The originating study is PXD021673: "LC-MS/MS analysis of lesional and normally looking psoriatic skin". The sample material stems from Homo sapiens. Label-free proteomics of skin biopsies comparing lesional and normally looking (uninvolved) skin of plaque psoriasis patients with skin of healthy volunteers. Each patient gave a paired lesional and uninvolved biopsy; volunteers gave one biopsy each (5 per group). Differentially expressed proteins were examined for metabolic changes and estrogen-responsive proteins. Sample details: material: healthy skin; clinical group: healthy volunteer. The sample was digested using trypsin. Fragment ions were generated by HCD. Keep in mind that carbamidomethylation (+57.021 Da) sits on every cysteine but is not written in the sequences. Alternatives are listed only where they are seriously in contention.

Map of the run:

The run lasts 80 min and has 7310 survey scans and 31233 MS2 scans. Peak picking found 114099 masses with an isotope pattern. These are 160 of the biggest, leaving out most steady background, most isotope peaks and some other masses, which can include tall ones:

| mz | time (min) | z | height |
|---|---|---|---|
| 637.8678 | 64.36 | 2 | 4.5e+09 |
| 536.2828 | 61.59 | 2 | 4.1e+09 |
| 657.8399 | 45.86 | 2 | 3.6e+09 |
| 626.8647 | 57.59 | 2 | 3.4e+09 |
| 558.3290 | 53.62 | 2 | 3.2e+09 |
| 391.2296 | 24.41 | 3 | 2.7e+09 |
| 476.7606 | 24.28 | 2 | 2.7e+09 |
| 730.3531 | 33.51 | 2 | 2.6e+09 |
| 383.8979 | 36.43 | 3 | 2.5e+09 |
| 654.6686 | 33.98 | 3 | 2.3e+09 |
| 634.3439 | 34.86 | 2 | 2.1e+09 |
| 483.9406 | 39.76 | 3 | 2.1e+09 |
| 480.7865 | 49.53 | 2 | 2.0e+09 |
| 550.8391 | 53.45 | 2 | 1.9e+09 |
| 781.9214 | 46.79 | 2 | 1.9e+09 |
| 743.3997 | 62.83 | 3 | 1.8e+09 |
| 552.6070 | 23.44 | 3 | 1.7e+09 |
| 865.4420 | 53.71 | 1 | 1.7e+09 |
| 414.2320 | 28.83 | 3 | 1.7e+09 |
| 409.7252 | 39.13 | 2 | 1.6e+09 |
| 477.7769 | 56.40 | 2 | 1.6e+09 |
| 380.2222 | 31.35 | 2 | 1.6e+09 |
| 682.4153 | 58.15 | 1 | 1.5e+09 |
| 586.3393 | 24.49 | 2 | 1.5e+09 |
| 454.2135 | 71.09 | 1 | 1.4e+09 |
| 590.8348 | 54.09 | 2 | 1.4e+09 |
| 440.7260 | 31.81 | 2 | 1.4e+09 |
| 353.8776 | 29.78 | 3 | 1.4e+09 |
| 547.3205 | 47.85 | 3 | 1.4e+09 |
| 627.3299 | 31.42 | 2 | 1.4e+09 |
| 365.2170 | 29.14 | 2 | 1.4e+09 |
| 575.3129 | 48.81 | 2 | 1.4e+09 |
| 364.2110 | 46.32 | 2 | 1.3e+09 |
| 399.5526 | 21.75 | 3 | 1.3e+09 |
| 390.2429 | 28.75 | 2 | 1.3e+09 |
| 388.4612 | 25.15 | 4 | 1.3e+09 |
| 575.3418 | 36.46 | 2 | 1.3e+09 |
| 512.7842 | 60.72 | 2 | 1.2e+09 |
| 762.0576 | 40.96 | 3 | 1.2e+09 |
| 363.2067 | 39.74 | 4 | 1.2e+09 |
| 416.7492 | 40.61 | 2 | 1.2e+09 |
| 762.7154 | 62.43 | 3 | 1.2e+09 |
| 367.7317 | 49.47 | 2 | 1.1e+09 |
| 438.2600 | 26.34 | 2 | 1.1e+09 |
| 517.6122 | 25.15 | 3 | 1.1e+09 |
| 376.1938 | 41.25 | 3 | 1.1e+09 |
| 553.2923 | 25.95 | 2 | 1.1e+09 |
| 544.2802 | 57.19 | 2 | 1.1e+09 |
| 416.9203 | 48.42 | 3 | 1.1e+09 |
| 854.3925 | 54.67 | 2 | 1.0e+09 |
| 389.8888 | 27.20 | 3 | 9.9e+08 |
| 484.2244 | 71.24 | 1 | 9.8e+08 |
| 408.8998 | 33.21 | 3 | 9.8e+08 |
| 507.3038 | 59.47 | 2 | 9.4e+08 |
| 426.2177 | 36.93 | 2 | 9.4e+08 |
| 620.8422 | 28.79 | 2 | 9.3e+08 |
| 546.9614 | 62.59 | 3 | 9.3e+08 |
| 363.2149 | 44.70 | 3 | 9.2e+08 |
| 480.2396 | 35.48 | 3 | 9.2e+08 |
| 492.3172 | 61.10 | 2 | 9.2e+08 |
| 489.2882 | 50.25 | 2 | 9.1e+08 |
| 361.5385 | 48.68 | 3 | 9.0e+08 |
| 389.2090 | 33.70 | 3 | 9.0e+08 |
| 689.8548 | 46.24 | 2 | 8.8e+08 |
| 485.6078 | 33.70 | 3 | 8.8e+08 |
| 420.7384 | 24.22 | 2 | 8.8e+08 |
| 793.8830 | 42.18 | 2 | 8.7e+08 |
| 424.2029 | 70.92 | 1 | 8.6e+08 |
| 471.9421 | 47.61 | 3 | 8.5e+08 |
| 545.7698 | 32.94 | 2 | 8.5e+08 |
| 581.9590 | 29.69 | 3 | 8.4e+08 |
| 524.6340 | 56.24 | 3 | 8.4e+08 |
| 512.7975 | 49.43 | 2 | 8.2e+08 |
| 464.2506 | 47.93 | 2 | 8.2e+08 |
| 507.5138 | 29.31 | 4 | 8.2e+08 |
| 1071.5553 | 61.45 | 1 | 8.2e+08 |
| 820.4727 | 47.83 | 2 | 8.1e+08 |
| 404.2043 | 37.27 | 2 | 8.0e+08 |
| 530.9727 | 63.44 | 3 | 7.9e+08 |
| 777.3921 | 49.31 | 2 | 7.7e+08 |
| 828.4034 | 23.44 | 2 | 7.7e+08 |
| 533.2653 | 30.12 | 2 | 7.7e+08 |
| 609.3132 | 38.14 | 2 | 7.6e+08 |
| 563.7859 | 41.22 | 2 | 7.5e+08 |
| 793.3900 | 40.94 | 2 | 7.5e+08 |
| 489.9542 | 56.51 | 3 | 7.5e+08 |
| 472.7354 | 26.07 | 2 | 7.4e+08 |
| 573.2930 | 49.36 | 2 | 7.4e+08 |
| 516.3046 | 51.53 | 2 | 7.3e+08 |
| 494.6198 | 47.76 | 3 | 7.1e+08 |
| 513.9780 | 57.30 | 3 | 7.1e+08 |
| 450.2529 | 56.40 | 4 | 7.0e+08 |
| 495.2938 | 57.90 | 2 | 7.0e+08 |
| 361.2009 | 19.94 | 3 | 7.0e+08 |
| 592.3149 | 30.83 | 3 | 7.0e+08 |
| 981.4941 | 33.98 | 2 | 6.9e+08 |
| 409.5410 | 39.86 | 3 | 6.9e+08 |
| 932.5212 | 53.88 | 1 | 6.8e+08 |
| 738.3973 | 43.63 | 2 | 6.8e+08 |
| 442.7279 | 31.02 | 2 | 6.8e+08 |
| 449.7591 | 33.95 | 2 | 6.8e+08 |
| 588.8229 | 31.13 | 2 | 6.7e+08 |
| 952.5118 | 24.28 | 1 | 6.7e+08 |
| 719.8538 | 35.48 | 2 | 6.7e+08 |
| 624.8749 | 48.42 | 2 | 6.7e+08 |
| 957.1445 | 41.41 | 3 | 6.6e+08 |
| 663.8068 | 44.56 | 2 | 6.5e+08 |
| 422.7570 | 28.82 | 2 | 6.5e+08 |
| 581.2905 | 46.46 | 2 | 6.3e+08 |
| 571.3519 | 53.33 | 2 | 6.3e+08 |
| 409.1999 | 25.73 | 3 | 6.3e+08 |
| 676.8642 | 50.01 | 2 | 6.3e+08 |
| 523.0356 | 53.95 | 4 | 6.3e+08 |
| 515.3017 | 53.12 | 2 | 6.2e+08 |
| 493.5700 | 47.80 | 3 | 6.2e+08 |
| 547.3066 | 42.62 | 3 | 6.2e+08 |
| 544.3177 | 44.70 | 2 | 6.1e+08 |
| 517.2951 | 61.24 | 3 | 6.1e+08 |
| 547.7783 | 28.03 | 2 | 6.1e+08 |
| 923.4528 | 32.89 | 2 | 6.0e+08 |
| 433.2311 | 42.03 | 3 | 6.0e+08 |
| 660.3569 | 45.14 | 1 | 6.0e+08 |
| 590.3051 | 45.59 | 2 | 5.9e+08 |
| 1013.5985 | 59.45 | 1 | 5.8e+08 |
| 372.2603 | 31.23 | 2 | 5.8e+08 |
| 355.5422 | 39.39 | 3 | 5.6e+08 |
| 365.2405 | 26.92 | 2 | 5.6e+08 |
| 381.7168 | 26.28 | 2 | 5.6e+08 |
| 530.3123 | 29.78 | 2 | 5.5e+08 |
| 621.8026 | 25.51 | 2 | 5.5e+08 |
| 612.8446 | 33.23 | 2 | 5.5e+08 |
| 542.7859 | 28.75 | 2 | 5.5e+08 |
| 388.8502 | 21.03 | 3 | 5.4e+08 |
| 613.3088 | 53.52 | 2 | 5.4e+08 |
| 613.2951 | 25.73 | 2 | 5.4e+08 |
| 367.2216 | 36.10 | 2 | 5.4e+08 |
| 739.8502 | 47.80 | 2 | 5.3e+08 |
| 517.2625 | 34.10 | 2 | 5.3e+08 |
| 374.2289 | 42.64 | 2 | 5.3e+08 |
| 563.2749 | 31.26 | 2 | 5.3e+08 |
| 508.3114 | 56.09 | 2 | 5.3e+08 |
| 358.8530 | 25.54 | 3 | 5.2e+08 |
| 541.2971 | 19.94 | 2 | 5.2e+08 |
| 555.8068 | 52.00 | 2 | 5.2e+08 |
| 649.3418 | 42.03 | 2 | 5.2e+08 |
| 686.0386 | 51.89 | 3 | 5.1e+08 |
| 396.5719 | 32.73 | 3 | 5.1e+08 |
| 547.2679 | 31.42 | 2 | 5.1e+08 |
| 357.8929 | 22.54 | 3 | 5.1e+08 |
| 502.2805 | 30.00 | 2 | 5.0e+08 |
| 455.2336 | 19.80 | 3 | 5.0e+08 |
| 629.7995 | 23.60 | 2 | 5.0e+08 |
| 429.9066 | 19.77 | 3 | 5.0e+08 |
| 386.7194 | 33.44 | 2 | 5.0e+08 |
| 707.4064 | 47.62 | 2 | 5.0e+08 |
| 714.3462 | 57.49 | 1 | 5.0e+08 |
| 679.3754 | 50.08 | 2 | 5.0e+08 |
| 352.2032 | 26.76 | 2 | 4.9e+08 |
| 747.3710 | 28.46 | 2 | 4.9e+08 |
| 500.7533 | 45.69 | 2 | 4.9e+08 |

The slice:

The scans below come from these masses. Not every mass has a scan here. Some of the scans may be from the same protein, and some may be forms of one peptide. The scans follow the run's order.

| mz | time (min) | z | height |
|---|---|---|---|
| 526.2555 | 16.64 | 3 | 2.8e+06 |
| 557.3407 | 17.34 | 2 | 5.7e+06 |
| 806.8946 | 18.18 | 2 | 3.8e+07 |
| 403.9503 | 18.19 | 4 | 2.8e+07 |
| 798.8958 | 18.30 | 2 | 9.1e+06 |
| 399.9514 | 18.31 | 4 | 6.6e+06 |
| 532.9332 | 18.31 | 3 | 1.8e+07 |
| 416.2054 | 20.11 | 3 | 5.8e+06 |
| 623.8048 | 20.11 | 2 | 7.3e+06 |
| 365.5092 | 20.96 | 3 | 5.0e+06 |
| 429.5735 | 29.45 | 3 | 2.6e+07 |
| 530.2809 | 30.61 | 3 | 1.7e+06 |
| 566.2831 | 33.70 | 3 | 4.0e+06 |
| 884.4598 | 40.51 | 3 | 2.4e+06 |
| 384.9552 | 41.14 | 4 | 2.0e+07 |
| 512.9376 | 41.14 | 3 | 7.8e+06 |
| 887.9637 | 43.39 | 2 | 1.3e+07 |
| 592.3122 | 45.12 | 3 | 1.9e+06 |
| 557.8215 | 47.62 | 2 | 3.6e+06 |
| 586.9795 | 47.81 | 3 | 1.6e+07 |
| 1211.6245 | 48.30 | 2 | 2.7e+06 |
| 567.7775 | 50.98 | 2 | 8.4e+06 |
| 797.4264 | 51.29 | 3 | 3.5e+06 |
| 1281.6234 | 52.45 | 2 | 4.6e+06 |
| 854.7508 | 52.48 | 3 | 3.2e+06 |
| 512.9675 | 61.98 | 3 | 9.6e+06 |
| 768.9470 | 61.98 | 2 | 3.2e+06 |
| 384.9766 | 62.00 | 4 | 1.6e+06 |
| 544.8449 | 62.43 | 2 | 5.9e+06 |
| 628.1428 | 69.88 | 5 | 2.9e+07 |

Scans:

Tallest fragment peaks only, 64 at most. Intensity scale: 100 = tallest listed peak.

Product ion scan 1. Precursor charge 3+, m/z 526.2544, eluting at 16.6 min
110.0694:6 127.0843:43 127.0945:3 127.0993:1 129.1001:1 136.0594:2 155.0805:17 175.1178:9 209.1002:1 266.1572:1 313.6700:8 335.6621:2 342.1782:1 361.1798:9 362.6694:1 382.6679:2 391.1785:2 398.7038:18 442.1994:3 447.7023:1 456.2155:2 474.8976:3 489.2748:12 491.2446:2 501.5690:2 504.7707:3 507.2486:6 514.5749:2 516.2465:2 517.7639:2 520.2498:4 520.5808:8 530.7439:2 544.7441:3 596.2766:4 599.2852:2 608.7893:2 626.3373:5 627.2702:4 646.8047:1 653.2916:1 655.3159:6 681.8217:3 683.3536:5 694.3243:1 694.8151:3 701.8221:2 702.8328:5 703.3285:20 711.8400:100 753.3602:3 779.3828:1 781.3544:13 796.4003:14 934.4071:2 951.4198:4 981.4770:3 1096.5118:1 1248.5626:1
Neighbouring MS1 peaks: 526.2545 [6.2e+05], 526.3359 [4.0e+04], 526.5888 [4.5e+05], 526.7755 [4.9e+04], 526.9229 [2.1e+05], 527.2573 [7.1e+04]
Putative peptide: none found

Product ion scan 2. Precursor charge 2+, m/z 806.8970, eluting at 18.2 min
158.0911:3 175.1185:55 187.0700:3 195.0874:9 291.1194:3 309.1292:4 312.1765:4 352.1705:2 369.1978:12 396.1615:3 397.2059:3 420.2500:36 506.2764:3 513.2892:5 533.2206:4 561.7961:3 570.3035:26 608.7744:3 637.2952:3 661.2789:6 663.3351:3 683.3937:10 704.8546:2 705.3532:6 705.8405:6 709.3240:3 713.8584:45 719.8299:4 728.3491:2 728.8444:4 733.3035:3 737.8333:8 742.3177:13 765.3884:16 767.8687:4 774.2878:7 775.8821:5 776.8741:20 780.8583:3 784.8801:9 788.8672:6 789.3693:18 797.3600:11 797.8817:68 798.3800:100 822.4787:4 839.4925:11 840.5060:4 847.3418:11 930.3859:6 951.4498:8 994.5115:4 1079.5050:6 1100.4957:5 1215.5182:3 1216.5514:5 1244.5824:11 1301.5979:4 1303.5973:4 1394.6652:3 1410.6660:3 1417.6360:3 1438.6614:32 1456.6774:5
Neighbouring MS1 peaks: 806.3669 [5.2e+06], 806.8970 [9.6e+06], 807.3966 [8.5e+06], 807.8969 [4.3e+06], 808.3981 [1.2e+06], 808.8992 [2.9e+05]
Putative peptide: no reliable match

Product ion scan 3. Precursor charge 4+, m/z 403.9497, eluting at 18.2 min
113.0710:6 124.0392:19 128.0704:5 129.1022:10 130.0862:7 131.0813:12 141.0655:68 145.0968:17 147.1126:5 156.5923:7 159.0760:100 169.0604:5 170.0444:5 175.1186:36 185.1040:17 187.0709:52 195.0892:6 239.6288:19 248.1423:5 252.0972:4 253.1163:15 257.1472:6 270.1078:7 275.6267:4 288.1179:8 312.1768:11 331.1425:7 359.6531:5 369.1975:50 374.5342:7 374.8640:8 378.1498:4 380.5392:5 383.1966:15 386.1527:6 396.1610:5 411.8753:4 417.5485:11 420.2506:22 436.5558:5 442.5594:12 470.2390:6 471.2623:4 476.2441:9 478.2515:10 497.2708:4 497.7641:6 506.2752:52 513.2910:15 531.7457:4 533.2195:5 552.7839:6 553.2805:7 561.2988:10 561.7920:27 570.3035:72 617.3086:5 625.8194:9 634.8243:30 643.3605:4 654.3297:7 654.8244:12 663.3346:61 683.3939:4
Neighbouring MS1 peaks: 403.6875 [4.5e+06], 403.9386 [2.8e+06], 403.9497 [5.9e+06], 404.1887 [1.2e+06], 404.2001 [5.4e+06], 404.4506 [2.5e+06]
Putative peptide: none found

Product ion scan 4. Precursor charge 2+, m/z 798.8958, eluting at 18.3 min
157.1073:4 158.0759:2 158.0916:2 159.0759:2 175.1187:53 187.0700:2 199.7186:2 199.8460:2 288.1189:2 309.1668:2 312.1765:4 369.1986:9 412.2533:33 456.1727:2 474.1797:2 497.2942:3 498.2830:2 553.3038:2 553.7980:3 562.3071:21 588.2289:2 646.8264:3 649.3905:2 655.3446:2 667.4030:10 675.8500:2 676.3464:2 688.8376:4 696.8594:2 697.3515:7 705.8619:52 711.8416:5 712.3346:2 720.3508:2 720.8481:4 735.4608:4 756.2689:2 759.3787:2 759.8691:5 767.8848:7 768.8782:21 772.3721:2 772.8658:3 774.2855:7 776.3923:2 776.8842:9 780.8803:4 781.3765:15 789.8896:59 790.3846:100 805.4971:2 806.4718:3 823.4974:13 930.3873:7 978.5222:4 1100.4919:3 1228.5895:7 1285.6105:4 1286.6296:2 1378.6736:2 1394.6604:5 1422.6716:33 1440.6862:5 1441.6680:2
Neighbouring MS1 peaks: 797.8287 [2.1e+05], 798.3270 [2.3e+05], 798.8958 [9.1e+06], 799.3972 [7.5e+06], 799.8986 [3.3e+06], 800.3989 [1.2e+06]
Putative peptide: GETGEQGDRGIKGHR (prob. 0.99)
Protein: Collagen alpha-1(I) chain (COL1A1, P02452)
Interpreted peaks:
y1-H2O 157.1073
y1-NH3 158.0916
a2 159.0759
y1 175.1187
b2 187.0700
b3 288.1189
y2 312.1765
y3 369.1986
y7 2+ 412.2533
b5-H2O 456.1727
b5 474.1797
y4 497.2942
y9 2+ 498.2830
y10-H2O 2+ 553.3038
y10-NH3 2+ 553.7980
y10 2+ 562.3071
y12-NH3 2+ 646.8264
y12 2+ 655.3446
y6 667.4030
y13-H2O 2+ 696.8594
y13-NH3 2+ 697.3515
y13 2+ 705.8619
b14 2+ 711.8416
b8-H2O 756.2689
b8 774.2855
parent-H2O 2+ 789.8896
parent-NH3 2+ 790.3846
y7-NH3 806.4718
y7 823.4974
b9 930.3873
y9-NH3 978.5222
b11 1100.4919
b12 1228.5895
b13 1285.6105
b14 1422.6716

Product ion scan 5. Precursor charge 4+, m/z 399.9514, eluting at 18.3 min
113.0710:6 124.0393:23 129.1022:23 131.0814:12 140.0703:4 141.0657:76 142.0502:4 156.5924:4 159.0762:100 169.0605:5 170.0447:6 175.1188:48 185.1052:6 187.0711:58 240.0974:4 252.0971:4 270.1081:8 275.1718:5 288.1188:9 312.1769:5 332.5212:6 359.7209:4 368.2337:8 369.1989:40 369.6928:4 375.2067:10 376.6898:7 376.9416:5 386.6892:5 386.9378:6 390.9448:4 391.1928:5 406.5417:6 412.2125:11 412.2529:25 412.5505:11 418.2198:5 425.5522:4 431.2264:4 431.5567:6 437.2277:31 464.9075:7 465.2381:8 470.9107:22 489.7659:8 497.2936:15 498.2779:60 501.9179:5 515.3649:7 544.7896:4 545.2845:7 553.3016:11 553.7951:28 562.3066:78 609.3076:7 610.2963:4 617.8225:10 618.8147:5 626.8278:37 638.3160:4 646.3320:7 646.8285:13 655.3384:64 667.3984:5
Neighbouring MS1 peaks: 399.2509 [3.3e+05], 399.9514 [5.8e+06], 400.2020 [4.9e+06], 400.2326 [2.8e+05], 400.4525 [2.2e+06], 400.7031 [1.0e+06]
Same neutral mass as scan 4, at another charge and at about the same time. The peaks in common include that scan's y2, y3, y4, y6, y7 2+, y9 2+, y10 2+ and y12 2+.
Putative peptide: GETGEQGDRGIKGHR (prob. 0.99)
Protein: Collagen alpha-1(I) chain (COL1A1, P02452)
Interpreted peaks:
y2 2+ 156.5924
a2 159.0762
b2-H2O 169.0605
y1 175.1188
y3 2+ 185.1052
b2 187.0711
b3-H2O 270.1081
y7 3+ 275.1718
b3 288.1188
y2 312.1769
y9 3+ 332.5212
y3 369.1989
y10 3+ 375.2067
y7 2+ 412.2529
y11 3+ 418.2198
y12 3+ 437.2277
y13 3+ 470.9107
y9-NH3 2+ 489.7659
y4 497.2936
y9 2+ 498.2779
y10-H2O 2+ 553.3016
y10-NH3 2+ 553.7951
y10 2+ 562.3066
y11-H2O 2+ 617.8225
y11 2+ 626.8278
y12-H2O 2+ 646.3320
y12-NH3 2+ 646.8285
y12 2+ 655.3384
y6 667.3984

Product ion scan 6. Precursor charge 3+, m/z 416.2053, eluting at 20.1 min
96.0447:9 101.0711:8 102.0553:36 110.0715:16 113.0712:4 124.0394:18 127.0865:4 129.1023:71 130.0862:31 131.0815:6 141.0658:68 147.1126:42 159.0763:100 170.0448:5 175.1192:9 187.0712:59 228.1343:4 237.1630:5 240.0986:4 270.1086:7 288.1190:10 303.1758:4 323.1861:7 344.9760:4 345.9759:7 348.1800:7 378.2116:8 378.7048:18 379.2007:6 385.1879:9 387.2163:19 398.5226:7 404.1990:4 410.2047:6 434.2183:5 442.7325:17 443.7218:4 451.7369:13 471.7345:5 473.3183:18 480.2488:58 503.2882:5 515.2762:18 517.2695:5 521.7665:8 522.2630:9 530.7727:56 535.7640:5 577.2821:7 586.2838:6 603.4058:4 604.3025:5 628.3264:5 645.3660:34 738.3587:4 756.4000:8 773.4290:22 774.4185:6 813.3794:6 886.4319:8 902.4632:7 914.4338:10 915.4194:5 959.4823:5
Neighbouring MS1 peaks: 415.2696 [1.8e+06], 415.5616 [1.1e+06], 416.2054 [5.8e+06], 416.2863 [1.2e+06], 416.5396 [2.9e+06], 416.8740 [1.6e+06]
Against scan 5, this peptide measures about 350.18 Da lighter. Shared peaks include that scan's b2 and b3. Moved by the same mass, divided by the ion's charge: that scan's y4 to 147.1126 (y1 here), y7 2+ to 237.1630 (y4 2+ here), y9 2+ to 323.1861 (y6 2+ here), y10 2+ to 387.2163 (y7 2+ here), y11 2+ to 451.7369 (y8 2+ here).
Putative peptide: GETGEQGDRGIK (prob. 0.99)
Protein: Collagen alpha-1(I) chain (COL1A1, P02452)
Interpreted peaks:
imm(Q) 101.0711
imm(E) 102.0553
y1-H2O 129.1023
y1-NH3 130.0862
y1 147.1126
a2 159.0763
b2 187.0712
y4 2+ 237.1630
b3-H2O 270.1086
b3 288.1190
y6 2+ 323.1861
y7-H2O 2+ 378.2116
y7-NH3 2+ 378.7048
y7 2+ 387.2163
parent-H2O 3+ 410.2047
y8-H2O 2+ 442.7325
y8 2+ 451.7369
y9-NH3 2+ 471.7345
y4 473.3183
y9 2+ 480.2488
y10-H2O 2+ 521.7665
y10-NH3 2+ 522.2630
y10 2+ 530.7727
y11-H2O 2+ 586.2838
y6 645.3660
y7-NH3 756.4000
y7 773.4290
y8 902.4632
y9 959.4823

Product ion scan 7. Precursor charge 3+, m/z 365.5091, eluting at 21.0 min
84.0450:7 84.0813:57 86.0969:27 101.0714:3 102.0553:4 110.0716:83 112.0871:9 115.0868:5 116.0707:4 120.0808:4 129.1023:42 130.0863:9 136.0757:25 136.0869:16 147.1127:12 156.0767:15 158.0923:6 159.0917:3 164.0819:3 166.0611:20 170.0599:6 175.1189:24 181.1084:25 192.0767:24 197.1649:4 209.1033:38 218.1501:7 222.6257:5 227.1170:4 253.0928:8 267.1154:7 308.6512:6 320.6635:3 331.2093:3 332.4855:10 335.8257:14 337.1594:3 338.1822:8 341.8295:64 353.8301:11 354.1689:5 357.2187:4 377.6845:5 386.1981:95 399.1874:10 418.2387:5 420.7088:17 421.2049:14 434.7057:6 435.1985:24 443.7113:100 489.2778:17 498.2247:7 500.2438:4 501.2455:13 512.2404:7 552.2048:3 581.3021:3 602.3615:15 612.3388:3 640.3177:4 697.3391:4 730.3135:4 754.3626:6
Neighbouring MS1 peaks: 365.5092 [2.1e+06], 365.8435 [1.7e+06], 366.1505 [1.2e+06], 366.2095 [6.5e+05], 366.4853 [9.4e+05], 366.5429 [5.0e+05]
Putative peptide: AHDGGRYYR (prob. 0.99)
Protein: Collagen alpha-1(I) chain (COL1A1, P02452)
Interpreted peaks:
imm(H) 110.0716
imm(R-NH3) 112.0871
imm(Y) 136.0757
y1-NH3 158.0923
y1 175.1189
a2 181.1084
b2 209.1033
HD internal 253.0928
y4-NH3 2+ 320.6635
y2 338.1822
y8 3+ 341.8295
y6-NH3 2+ 377.6845
y6 2+ 386.1981
y7-H2O 2+ 434.7057
y7-NH3 2+ 435.1985
y7 2+ 443.7113
y3 501.2455
y8 2+ 512.2404
y4-NH3 640.3177
y5-NH3 697.3391
y6-NH3 754.3626

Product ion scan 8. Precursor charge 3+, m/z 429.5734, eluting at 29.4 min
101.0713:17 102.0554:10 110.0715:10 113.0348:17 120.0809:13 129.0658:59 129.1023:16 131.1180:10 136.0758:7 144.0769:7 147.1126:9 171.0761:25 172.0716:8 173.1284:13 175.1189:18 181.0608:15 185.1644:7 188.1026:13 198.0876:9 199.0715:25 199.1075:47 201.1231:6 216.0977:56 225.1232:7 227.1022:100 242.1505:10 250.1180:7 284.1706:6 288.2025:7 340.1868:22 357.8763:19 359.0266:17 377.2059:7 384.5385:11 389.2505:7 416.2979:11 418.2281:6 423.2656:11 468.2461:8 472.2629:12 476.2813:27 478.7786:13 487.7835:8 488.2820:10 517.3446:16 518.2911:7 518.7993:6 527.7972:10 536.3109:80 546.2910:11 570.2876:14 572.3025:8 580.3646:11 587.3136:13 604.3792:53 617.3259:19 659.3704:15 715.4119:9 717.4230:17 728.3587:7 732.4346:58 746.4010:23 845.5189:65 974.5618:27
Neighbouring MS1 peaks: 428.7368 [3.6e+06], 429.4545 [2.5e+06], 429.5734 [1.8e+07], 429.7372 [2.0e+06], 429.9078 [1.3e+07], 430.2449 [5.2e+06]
Putative peptide: TNPEIQSTLRK (prob. 0.99)
Protein: Caspase-14 (CASP14, P31944)
Interpreted peaks:
imm(Q) 101.0713
imm(E) 102.0554
y1-H2O 129.1023
y1 147.1126
a2 188.1026
b2-H2O 198.0876
b2-NH3 199.0715
b2 216.0977
PEI internal 340.1868
y9 3+ 357.8763
y3 416.2979
y7 2+ 423.2656
PEIQ internal 468.2461
y8-H2O 2+ 478.7786
y8 2+ 487.7835
y8 2+ 13C 488.2820
y4 517.3446
y9-NH3 2+ 527.7972
y9 2+ 536.3109
y5 604.3792
y6-NH3 715.4119
y6 732.4346
y7 845.5189
y8 974.5618

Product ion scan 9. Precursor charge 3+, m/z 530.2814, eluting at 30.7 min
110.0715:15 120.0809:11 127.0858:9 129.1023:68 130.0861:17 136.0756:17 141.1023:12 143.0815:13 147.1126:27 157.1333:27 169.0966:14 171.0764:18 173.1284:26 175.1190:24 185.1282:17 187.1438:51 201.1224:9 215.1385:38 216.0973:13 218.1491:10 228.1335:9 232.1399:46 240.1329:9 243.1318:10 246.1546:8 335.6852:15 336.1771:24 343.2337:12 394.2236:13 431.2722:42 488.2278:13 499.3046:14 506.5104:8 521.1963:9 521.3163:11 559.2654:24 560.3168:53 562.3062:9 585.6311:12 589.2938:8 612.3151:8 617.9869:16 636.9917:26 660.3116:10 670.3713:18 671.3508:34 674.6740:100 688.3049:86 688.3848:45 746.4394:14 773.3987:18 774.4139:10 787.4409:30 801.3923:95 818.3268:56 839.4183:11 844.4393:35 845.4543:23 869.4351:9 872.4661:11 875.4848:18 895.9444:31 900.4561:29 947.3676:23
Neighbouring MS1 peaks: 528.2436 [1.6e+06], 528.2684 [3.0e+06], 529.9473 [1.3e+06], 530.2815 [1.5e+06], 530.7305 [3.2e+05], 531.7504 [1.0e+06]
Putative peptide: RMAEAELVQEGKAR picked at isotope +1 (prob. 0.99)
Protein: Caspase-14 (CASP14, P31944)
Interpreted peaks:
y1 175.1190
y2 246.1546
y6-H2O 2+ 335.6852
y6-NH3 2+ 336.1771
y7 2+ 394.2236
y4 431.2722
b4 488.2278
b5 559.2654
y5 560.3168
a6 660.3116
y6-NH3 671.3508
b6 688.3049
a7 773.3987
y7 787.4409
b7 801.3923
a8 872.4661
b8 900.4561

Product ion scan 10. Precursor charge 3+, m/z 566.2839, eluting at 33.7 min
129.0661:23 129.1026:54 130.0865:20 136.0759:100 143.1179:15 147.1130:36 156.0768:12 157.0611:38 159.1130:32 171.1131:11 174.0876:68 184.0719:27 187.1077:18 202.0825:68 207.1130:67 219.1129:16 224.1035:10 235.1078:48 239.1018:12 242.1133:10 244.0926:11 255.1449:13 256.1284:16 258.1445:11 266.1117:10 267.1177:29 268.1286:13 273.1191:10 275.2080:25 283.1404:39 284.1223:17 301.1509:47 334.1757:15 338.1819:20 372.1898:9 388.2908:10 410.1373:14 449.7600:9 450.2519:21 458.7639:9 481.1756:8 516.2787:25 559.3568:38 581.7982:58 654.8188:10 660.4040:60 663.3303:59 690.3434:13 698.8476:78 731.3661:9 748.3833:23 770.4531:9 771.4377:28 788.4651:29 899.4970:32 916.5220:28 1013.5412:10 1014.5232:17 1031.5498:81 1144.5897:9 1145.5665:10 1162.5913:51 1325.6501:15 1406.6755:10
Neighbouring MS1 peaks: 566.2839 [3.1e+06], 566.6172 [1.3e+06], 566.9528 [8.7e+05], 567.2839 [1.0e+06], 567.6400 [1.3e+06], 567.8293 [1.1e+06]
Putative peptide: NSVAYMDQQTGNLKK (prob. 0.99)
Protein: Collagen alpha-1(I) chain (COL1A1, P02452)
Interpreted peaks:
y1-H2O 129.1026
y1-NH3 130.0865
imm(Y) 136.0759
VA-CO internal 143.1179
y1 147.1130
SV-CO internal 159.1130
VA internal 171.1131
a2 174.0876
b2-H2O 184.0719
SV internal 187.1077
b2 202.0825
AY-CO internal 207.1130
AY internal 235.1078
DQ internal 244.0926
SVA internal 258.1445
TGN internal 273.1191
y2 275.2080
b3-H2O 283.1404
b3-NH3 284.1223
b3 301.1509
VAY internal 334.1757
b4 372.1898
y3 388.2908
YMD internal 410.1373
y8-H2O 2+ 449.7600
y8-NH3 2+ 450.2519
y8 2+ 458.7639
AYMD internal 481.1756
y9 2+ 516.2787
y5 559.3568
y10 2+ 581.7982
y11-NH3 2+ 654.8188
y6 660.4040
y11 2+ 663.3303
y12 2+ 698.8476
y13 2+ 748.3833
y7-H2O 770.4531
y7-NH3 771.4377
y7 788.4651
y8-NH3 899.4970
y8 916.5220
y9-H2O 1013.5412
y9-NH3 1014.5232
y9 1031.5498
y10-H2O 1144.5897
y10-NH3 1145.5665
y10 1162.5913
y11 1325.6501

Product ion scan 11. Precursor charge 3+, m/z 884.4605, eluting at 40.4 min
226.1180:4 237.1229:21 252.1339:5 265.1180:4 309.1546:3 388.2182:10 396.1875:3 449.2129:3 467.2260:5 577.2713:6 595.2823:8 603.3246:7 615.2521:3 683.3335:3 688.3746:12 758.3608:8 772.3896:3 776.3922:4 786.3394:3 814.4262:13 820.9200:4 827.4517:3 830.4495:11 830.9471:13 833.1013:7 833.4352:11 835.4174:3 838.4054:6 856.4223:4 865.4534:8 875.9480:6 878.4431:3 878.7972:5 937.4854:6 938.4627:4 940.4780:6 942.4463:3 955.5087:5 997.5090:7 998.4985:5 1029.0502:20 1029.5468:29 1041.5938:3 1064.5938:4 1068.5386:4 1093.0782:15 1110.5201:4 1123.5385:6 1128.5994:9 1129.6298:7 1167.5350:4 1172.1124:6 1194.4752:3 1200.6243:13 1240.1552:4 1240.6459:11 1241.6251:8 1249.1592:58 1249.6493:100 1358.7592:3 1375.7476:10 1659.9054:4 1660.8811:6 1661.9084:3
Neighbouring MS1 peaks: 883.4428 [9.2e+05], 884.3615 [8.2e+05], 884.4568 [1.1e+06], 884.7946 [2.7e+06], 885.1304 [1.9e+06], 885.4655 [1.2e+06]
Putative peptide: GPPGSAGAPGKDGLNGLP[Oxidation]GPIGPP[Oxidation]GP[Oxidation]RGR (prob. 0.10) or GPPGSAGAPGKDGLNGLP[Oxidation]GP[Oxidation]IGPP[Oxidation]GPRGR (prob. 0.10) or GPPGSAGAPGKDGLNGLP[Oxidation]GPIGP[Oxidation]P[Oxidation]GPRGR (prob. 0.10) or none of these (prob. 0.70)
Protein: Collagen alpha-1(I) chain (COL1A1, P02452), if the peptide is right
Interpreted peaks, taking the likeliest candidate:
GAP internal 226.1180
b3 252.1339
b4 309.1546
b5 396.1875
b6-H2O 449.2129
b6 467.2260
b8-H2O 577.2713
b8 595.2823
y12 2+ 603.3246
y14 2+ 688.3746
y17 2+ 830.4495
y17 2+ 13C 830.9471
y27 3+ 833.1013
y27 3+ 13C 833.4352
y28 3+ 865.4534
y21 2+ 1029.0502
y21 2+ 13C 1029.5468
y23 2+ 1093.0782
y24 2+ 1128.5994
y25 2+ 1172.1124
y26 2+ 1200.6243
y27-H2O 2+ 1240.1552
y27-NH3 2+ 1240.6459
y27 2+ 1249.1592
y14 1375.7476
y17 1659.9054

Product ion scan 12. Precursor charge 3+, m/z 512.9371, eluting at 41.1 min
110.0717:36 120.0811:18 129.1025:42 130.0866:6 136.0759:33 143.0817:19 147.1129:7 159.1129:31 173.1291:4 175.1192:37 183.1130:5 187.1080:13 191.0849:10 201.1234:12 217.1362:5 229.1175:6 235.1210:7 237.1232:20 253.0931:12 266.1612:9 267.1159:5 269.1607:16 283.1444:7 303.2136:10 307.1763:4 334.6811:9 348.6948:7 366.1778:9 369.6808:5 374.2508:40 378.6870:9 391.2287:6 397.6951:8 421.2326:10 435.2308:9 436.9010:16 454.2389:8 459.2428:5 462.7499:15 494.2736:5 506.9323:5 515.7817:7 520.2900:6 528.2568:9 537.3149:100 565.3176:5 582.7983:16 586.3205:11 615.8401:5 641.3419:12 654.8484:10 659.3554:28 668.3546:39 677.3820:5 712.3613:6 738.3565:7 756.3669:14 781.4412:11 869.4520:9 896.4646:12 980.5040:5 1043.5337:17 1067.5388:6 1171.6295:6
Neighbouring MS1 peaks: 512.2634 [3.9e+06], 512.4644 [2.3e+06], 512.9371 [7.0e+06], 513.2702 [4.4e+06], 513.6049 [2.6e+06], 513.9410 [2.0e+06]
Putative peptide: LDHKFDLMYAKR (prob. 0.99)
Protein: Tubulin alpha-1B chain (TUBA1B, P68363) (or a close relative)
Interpreted peaks:
imm(H) 110.0717
imm(F) 120.0811
imm(Y) 136.0759
y1 175.1192
a2 201.1234
b2 229.1175
DH internal 253.0931
HK internal 266.1612
y4 2+ 269.1607
y2 303.2136
y5 2+ 334.6811
b3 366.1778
b6-H2O 2+ 369.6808
y3 374.2508
b6 2+ 378.6870
b7 2+ 435.2308
y10 3+ 436.9010
b4 494.2736
parent-H2O 3+ 506.9323
y4-NH3 520.2900
DHKF internal 528.2568
y4 537.3149
y9 2+ 586.3205
b5 641.3419
y10 2+ 654.8484
y5 668.3546
y11 2+ 712.3613
b6-H2O 738.3565
b6 756.3669
y6 781.4412
b7 869.4520
y7 896.4646
y8 1043.5337
y9 1171.6295

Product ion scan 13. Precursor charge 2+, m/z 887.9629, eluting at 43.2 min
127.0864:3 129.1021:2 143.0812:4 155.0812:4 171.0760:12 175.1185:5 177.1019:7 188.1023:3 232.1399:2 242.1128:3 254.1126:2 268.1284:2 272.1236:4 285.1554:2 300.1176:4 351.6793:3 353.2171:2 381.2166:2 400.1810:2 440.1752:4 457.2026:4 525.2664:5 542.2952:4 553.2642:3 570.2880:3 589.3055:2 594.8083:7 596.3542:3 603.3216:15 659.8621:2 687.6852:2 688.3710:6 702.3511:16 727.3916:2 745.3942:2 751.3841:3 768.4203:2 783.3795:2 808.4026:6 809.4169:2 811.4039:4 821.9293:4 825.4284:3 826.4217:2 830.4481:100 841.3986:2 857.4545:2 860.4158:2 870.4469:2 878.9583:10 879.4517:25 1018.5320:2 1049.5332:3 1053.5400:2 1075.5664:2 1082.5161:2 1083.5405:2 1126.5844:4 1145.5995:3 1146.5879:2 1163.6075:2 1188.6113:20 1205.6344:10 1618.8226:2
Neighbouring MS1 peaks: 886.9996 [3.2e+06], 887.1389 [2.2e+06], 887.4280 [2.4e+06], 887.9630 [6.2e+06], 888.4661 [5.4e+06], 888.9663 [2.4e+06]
Putative peptide: DGLNGLP[Oxidation]GPIGP[Oxidation]P[Oxidation]GPRGR (prob. 0.35) or DGLNGLP[Oxidation]GPIGPP[Oxidation]GP[Oxidation]RGR (prob. 0.35) or none of these (prob. 0.30)
Protein: Collagen alpha-1(I) chain (COL1A1, P02452), if the peptide is right
Interpreted peaks, taking the likeliest candidate:
GP-CO internal 127.0864
P[Oxidation]G-CO internal 143.0812
GP internal 155.0812
P[Oxidation]G internal 171.0760
y1 175.1185
y2 232.1399
b3-H2O 268.1284
GLN internal 285.1554
b4 400.1810
b5-NH3 440.1752
b5 457.2026
a6 542.2952
b6-NH3 553.2642
b6 570.2880
y12-NH3 2+ 594.8083
y12 2+ 603.3216
y13 2+ 659.8621
y14 2+ 688.3710
y15 2+ 745.3942
y7-NH3 751.3841
y8-NH3 808.4026
y17-NH3 2+ 821.9293
y8 825.4284
y17 2+ 830.4481
parent-H2O 2+ 878.9583
parent-NH3 2+ 879.4517
y10-NH3 1018.5320
y11-NH3 1075.5664
y12-NH3 1188.6113
y12 1205.6344

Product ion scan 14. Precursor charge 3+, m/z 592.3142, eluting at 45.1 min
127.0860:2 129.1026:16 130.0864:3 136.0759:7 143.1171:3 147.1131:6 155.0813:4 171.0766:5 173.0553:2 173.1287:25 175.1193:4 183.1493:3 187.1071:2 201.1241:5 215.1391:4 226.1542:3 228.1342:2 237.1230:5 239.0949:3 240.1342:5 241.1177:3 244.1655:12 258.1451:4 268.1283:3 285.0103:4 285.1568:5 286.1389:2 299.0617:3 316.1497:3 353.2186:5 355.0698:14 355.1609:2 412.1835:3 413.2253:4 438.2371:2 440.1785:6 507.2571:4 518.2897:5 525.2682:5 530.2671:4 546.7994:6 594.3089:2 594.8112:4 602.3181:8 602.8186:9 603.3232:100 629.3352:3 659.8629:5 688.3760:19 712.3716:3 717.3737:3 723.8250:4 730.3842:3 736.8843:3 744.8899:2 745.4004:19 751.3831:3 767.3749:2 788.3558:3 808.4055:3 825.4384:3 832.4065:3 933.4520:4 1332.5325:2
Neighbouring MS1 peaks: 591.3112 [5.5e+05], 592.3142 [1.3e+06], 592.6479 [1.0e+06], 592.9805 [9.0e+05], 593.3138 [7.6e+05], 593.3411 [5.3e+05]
Putative peptide: DGLNGLP[Oxidation]GPIGP[Oxidation]P[Oxidation]GPRGR (prob. 0.35) or DGLNGLP[Oxidation]GPIGPP[Oxidation]GP[Oxidation]RGR (prob. 0.35) or none of these (prob. 0.30)
Protein: Collagen alpha-1(I) chain (COL1A1, P02452), if the peptide is right
Interpreted peaks, taking the likeliest candidate:
GP-CO internal 127.0860
GP internal 155.0813
P[Oxidation]G internal 171.0766
b2 173.0553
y1 175.1193
LN internal 228.1342
a3 258.1451
b3-H2O 268.1283
GLN internal 285.1568
b3 286.1389
y8 2+ 413.2253
P[Oxidation]GPIG internal 438.2371
b5-NH3 440.1785
y10 2+ 518.2897
y11 2+ 546.7994
y12-NH3 2+ 594.8112
y12 2+ 603.3232
y13 2+ 659.8629
y14 2+ 688.3760
y15-NH3 2+ 736.8843
y15 2+ 745.4004
y7-NH3 751.3831
y8-NH3 808.4055
y8 825.4384
b10-NH3 933.4520

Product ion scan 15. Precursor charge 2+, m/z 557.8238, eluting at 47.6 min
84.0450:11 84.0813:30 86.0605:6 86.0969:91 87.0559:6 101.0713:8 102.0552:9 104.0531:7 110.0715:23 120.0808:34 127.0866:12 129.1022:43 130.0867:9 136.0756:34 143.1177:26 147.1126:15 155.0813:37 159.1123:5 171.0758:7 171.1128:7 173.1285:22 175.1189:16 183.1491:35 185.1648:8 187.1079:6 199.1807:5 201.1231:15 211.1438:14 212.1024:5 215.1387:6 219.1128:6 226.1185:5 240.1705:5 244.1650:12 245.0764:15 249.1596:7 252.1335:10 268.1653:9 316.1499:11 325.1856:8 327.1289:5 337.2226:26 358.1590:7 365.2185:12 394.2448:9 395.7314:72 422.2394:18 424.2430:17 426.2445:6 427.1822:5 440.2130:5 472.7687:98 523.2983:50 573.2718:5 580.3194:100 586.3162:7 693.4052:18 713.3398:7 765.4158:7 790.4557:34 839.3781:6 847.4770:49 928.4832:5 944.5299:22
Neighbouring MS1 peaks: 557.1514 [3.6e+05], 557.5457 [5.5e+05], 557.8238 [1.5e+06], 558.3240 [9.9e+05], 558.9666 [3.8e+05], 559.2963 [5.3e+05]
Putative peptide: GLPGPIGPPGPR (prob. 0.75) or GIPGPIGPPGPR (prob. 0.25)
Protein: Collagen alpha-1(I) chain (COL1A1, P02452) (or a close relative)
Interpreted peaks, taking the likeliest candidate:
imm(L/I) 86.0969
PG-CO internal 127.0866
a2 143.1177
PG internal 155.0813
b2 171.1128
y1 175.1189
LP-CO internal 183.1491
LP internal 211.1438
a3 240.1705
PGP internal 252.1335
b3 268.1653
b4 325.1856
LPGP internal 365.2185
a5 394.2448
y8 2+ 395.7314
b5 422.2394
y9 2+ 424.2430
y4 426.2445
y10 2+ 472.7687
y5 523.2983
y6 580.3194
y7 693.4052
y8 790.4557
y9 847.4770
y10 944.5299

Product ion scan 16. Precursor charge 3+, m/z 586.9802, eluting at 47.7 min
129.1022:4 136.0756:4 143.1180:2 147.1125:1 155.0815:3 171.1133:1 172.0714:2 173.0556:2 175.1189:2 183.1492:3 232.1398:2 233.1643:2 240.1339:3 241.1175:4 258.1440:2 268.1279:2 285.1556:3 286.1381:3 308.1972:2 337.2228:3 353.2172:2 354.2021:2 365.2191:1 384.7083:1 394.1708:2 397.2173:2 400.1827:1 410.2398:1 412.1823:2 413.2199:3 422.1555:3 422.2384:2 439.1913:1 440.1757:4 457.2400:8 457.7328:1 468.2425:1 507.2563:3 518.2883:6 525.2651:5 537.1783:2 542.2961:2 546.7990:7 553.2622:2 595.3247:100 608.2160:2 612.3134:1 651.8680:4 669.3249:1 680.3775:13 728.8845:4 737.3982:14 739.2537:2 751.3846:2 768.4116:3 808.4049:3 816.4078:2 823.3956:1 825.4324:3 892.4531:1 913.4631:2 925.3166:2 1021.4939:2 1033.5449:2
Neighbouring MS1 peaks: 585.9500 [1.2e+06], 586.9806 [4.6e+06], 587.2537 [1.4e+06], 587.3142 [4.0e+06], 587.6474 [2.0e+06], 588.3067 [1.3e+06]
Putative peptide: DGLNGLPGPIGP[Oxidation]P[Oxidation]GPRGR (prob. 0.35) or DGLNGLPGPIGPP[Oxidation]GP[Oxidation]RGR (prob. 0.35) or none of these (prob. 0.30)
Protein: Collagen alpha-1(I) chain (COL1A1, P02452), if the peptide is right
Interpreted peaks, taking the likeliest candidate:
GL-CO internal 143.1180
PG internal 155.0815
GL internal 171.1133
NG internal 172.0714
b2 173.0556
y1 175.1189
y2 232.1398
a3 258.1440
b3-H2O 268.1279
GLN internal 285.1556
b3 286.1381
LPGP internal 365.2191
y7 2+ 384.7083
b4 400.1827
y8 2+ 413.2199
PGPIG internal 422.2384
b5-H2O 439.1913
b5-NH3 440.1757
y10 2+ 518.2883
y11 2+ 546.7990
b6-NH3 553.2622
y12 2+ 595.3247
y13 2+ 651.8680
y14 2+ 680.3775
y15-NH3 2+ 728.8845
y15 2+ 737.3982
y7-NH3 751.3846
y7 768.4116
y8-NH3 808.4049
y8 825.4324

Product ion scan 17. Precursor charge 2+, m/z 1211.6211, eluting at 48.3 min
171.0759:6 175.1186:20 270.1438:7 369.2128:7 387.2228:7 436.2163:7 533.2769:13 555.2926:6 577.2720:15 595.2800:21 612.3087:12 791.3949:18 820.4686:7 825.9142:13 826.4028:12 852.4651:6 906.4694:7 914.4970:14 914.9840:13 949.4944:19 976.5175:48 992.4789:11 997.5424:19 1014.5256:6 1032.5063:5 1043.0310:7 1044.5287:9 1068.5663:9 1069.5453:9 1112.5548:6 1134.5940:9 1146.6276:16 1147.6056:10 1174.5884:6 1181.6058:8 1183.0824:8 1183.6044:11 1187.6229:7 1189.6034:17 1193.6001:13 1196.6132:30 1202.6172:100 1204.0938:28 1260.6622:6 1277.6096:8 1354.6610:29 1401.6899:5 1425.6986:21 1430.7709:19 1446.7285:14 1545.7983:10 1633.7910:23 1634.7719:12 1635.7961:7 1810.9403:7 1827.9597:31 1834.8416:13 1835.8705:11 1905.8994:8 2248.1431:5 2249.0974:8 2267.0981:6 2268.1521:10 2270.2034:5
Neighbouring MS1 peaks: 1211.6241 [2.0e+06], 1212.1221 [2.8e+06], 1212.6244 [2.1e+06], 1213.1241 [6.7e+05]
Putative peptide: GPPGSAGAPGKDGLNGLPGPIGP[Oxidation]P[Oxidation]GPR (prob. 0.20) or GPPGSAGAPGKDGLNGLPGPIGPP[Oxidation]GP[Oxidation]R (prob. 0.20) or none of these (prob. 0.60)
Protein: Collagen alpha-1(I) chain (COL1A1, P02452), if the peptide is right
Interpreted peaks, taking the likeliest candidate:
GP[Oxidation] internal 171.0759
y1 175.1186
y5 555.2926
b8-H2O 577.2720
b8 595.2800
y6 612.3087
y19 2+ 914.4970
y10 976.5175
b12 992.4789
y25 2+ 1134.5940
y12 1146.6276
y26-NH3 2+ 1174.5884
parent-H2O 2+ 1202.6172
y13 1260.6622
y15 1430.7709
b17 1446.7285
y16 1545.7983
b21 1810.9403
y19 1827.9597
b26 2248.1431
y25 2268.1521

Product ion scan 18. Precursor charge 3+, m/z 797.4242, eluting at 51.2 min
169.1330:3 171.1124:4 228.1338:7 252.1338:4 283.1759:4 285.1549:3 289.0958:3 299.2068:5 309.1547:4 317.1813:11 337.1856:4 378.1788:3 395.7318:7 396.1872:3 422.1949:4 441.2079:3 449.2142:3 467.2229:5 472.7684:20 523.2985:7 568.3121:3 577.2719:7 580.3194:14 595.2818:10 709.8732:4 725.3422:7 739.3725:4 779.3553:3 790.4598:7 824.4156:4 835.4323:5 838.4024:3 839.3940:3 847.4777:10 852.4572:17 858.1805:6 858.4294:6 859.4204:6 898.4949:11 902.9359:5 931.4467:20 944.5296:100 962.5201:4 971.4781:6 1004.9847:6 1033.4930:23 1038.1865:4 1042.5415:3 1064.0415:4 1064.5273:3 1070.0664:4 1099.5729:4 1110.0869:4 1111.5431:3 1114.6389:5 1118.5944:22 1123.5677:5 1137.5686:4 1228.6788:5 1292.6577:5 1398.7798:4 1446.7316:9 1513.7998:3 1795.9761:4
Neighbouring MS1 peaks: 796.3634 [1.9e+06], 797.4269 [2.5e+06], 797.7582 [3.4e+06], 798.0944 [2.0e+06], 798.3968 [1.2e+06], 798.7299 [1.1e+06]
Putative peptide: GPPGSAGAPGKDGLNGLPGPIGPPGPR (prob. 0.99)
Protein: Collagen alpha-1(I) chain (COL1A1, P02452)
Interpreted peaks:
GL internal 171.1124
LN internal 228.1338
b3 252.1338
PGK internal 283.1759
GLN internal 285.1549
b4 309.1547
b5-H2O 378.1788
y8 2+ 395.7318
b5 396.1872
PGSAGA internal 441.2079
b6-H2O 449.2142
b6 467.2229
y10 2+ 472.7684
y5 523.2985
PGKDGL internal 568.3121
b8-H2O 577.2719
y6 580.3194
b8 595.2818
y8 790.4598
y9 847.4777
y19 2+ 898.4949
y10 944.5296
y21 2+ 962.5201
y24 2+ 1070.0664
b26-H2O 2+ 1099.5729
y25-NH3 2+ 1110.0869
y12 1114.6389
y25 2+ 1118.5944
y13 1228.6788
y15 1398.7798
b17 1446.7316
y16 1513.7998
y19 1795.9761

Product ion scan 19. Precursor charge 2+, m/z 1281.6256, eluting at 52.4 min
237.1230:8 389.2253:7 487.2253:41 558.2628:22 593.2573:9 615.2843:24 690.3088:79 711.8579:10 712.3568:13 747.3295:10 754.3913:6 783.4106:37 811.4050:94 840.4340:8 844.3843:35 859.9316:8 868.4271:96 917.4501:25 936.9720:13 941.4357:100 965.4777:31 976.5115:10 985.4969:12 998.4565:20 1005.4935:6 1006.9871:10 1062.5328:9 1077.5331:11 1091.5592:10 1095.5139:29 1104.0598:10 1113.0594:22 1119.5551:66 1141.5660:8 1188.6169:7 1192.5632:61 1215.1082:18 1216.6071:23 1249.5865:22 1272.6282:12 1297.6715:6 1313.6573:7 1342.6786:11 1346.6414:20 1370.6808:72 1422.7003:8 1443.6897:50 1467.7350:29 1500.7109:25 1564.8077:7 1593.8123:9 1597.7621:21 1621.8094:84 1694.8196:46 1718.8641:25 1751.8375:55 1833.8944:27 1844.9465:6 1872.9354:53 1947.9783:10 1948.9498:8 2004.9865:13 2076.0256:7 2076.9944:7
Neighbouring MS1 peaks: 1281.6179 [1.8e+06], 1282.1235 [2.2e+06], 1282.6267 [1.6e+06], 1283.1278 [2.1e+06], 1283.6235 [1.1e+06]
Putative peptide: GRTGDAGPVGPPGPPGPPGPPGPPSAGFD (prob. 0.99)
Protein: Collagen alpha-1(I) chain (COL1A1, P02452)
Interpreted peaks:
b5 487.2253
b6 558.2628
y6 593.2573
b7 615.2843
y7 690.3088
y8 747.3295
a9 783.4106
b9 811.4050
a10 840.4340
y9 844.3843
b20 2+ 859.9316
b10 868.4271
b22 2+ 936.9720
y10 941.4357
b11 965.4777
b23 2+ 985.4969
y11 998.4565
b12 1062.5328
b25 2+ 1077.5331
a13 1091.5592
y12 1095.5139
b26-H2O 2+ 1104.0598
b26 2+ 1113.0594
b13 1119.5551
b27 2+ 1141.5660
a14 1188.6169
y13 1192.5632
b28 2+ 1215.1082
b14 1216.6071
y14 1249.5865
parent-H2O 2+ 1272.6282
b15 1313.6573
a16 1342.6786
y15 1346.6414
b16 1370.6808
y16 1443.6897
b17 1467.7350
y17 1500.7109
a19 1593.8123
y18 1597.7621
b19 1621.8094
y19 1694.8196
b20 1718.8641
y20 1751.8375
a22 1844.9465
b22 1872.9354
y23 2004.9865
y24 2076.0256

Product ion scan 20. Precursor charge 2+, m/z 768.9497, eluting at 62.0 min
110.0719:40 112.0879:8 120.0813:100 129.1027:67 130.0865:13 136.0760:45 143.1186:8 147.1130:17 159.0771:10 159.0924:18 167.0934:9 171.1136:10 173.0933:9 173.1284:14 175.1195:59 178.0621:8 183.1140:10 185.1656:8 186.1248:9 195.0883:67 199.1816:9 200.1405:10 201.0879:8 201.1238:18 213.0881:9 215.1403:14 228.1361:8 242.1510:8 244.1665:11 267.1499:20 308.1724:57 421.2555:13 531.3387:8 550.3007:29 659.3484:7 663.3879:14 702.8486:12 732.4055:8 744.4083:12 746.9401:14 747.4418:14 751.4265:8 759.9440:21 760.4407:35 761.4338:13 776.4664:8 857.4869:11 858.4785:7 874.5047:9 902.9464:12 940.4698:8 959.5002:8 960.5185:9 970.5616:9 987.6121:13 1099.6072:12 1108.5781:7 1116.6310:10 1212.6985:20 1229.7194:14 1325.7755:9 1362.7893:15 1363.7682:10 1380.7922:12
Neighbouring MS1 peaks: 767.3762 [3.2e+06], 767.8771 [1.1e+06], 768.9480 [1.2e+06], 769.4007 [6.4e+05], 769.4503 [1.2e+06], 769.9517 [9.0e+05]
Putative peptide: GHILELLTEVTRR (prob. 0.99)
Protein: Caspase-14 (CASP14, P31944)
Interpreted peaks:
imm(H) 110.0719
imm(R-NH3) 112.0879
a2 167.0934
VT-CO internal 173.1284
y1 175.1195
VT-H2O internal 183.1140
b2 195.0883
VT internal 201.1238
LT internal 215.1403
b3 308.1724
b4 421.2555
y4 531.3387
b5 550.3007
b6 663.3879
y6-NH3 744.4083
parent-H2O 2+ 759.9440
parent-NH3 2+ 760.4407
y6 761.4338
b7 776.4664
y7-NH3 857.4869
y7 874.5047
y8-NH3 970.5616
y8 987.6121
y9-NH3 1099.6072
y9 1116.6310
y10-NH3 1212.6985
y10 1229.7194
y11-NH3 1325.7755
b12 1362.7893

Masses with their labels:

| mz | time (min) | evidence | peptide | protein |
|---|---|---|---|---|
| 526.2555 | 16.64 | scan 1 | unknown | - |
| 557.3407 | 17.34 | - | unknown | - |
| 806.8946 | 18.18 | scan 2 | unknown | - |
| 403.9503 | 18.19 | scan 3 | unknown | - |
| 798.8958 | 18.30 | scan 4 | GETGEQGDRGIKGHR | COL1A1 |
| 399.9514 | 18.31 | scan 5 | GETGEQGDRGIKGHR | COL1A1 |
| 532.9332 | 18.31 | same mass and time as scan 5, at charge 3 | GETGEQGDRGIKGHR | COL1A1 |
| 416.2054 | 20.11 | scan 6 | GETGEQGDRGIK | COL1A1 |
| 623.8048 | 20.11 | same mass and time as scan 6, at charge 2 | GETGEQGDRGIK | COL1A1 |
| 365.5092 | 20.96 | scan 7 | AHDGGRYYR | COL1A1 |
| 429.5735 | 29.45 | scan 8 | TNPEIQSTLRK | CASP14 |
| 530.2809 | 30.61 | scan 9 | RMAEAELVQEGKAR picked at isotope +1 | CASP14 |
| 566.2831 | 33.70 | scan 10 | NSVAYMDQQTGNLKK | COL1A1 |
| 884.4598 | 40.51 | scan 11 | GPPGSAGAPGKDGLNGLP[Oxidation]GPIGPP[Oxidation]GP[Oxidation]RGR (only a guess) | COL1A1, if the peptide is right |
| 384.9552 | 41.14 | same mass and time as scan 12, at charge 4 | LDHKFDLMYAKR | TUBA1B (or a close relative) |
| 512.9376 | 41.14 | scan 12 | LDHKFDLMYAKR | TUBA1B (or a close relative) |
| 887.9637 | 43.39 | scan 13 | DGLNGLP[Oxidation]GPIGP[Oxidation]P[Oxidation]GPRGR (only a guess) | COL1A1, if the peptide is right |
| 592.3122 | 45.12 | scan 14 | DGLNGLP[Oxidation]GPIGP[Oxidation]P[Oxidation]GPRGR (only a guess) | COL1A1, if the peptide is right |
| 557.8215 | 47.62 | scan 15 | GLPGPIGPPGPR (I or L uncertain) | COL1A1 (or a close relative) |
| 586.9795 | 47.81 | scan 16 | DGLNGLPGPIGP[Oxidation]P[Oxidation]GPRGR (only a guess) | COL1A1, if the peptide is right |
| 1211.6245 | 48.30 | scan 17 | GPPGSAGAPGKDGLNGLPGPIGP[Oxidation]P[Oxidation]GPR (only a guess) | COL1A1, if the peptide is right |
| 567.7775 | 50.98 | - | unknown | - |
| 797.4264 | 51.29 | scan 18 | GPPGSAGAPGKDGLNGLPGPIGPPGPR | COL1A1 |
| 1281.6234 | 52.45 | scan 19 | GRTGDAGPVGPPGPPGPPGPPGPPSAGFD | COL1A1 |
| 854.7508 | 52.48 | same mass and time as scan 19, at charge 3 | GRTGDAGPVGPPGPPGPPGPPGPPSAGFD | COL1A1 |
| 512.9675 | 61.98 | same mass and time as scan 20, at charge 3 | GHILELLTEVTRR | CASP14 |
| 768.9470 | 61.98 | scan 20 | GHILELLTEVTRR | CASP14 |
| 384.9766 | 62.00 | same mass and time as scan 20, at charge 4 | GHILELLTEVTRR | CASP14 |
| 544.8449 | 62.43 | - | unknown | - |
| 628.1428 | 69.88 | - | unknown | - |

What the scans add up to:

- Scans 4, 5, 6, 7, 10, 15, 18 and 19: 7 peptides of Collagen alpha-1(I) chain (COL1A1, P02452). These scans cover residues 1097-1111, 1142-1197, 1209-1217 and 1372-1386 of its 1464 residues. 1 of the peptides could also come from a close relative. Scans 11, 13, 14, 16 and 17 may belong here too.
- Scans 8, 9 and 20: 3 peptides of Caspase-14 (CASP14, P31944). These scans cover residues 200-225 and 227-237 of its 242 residues.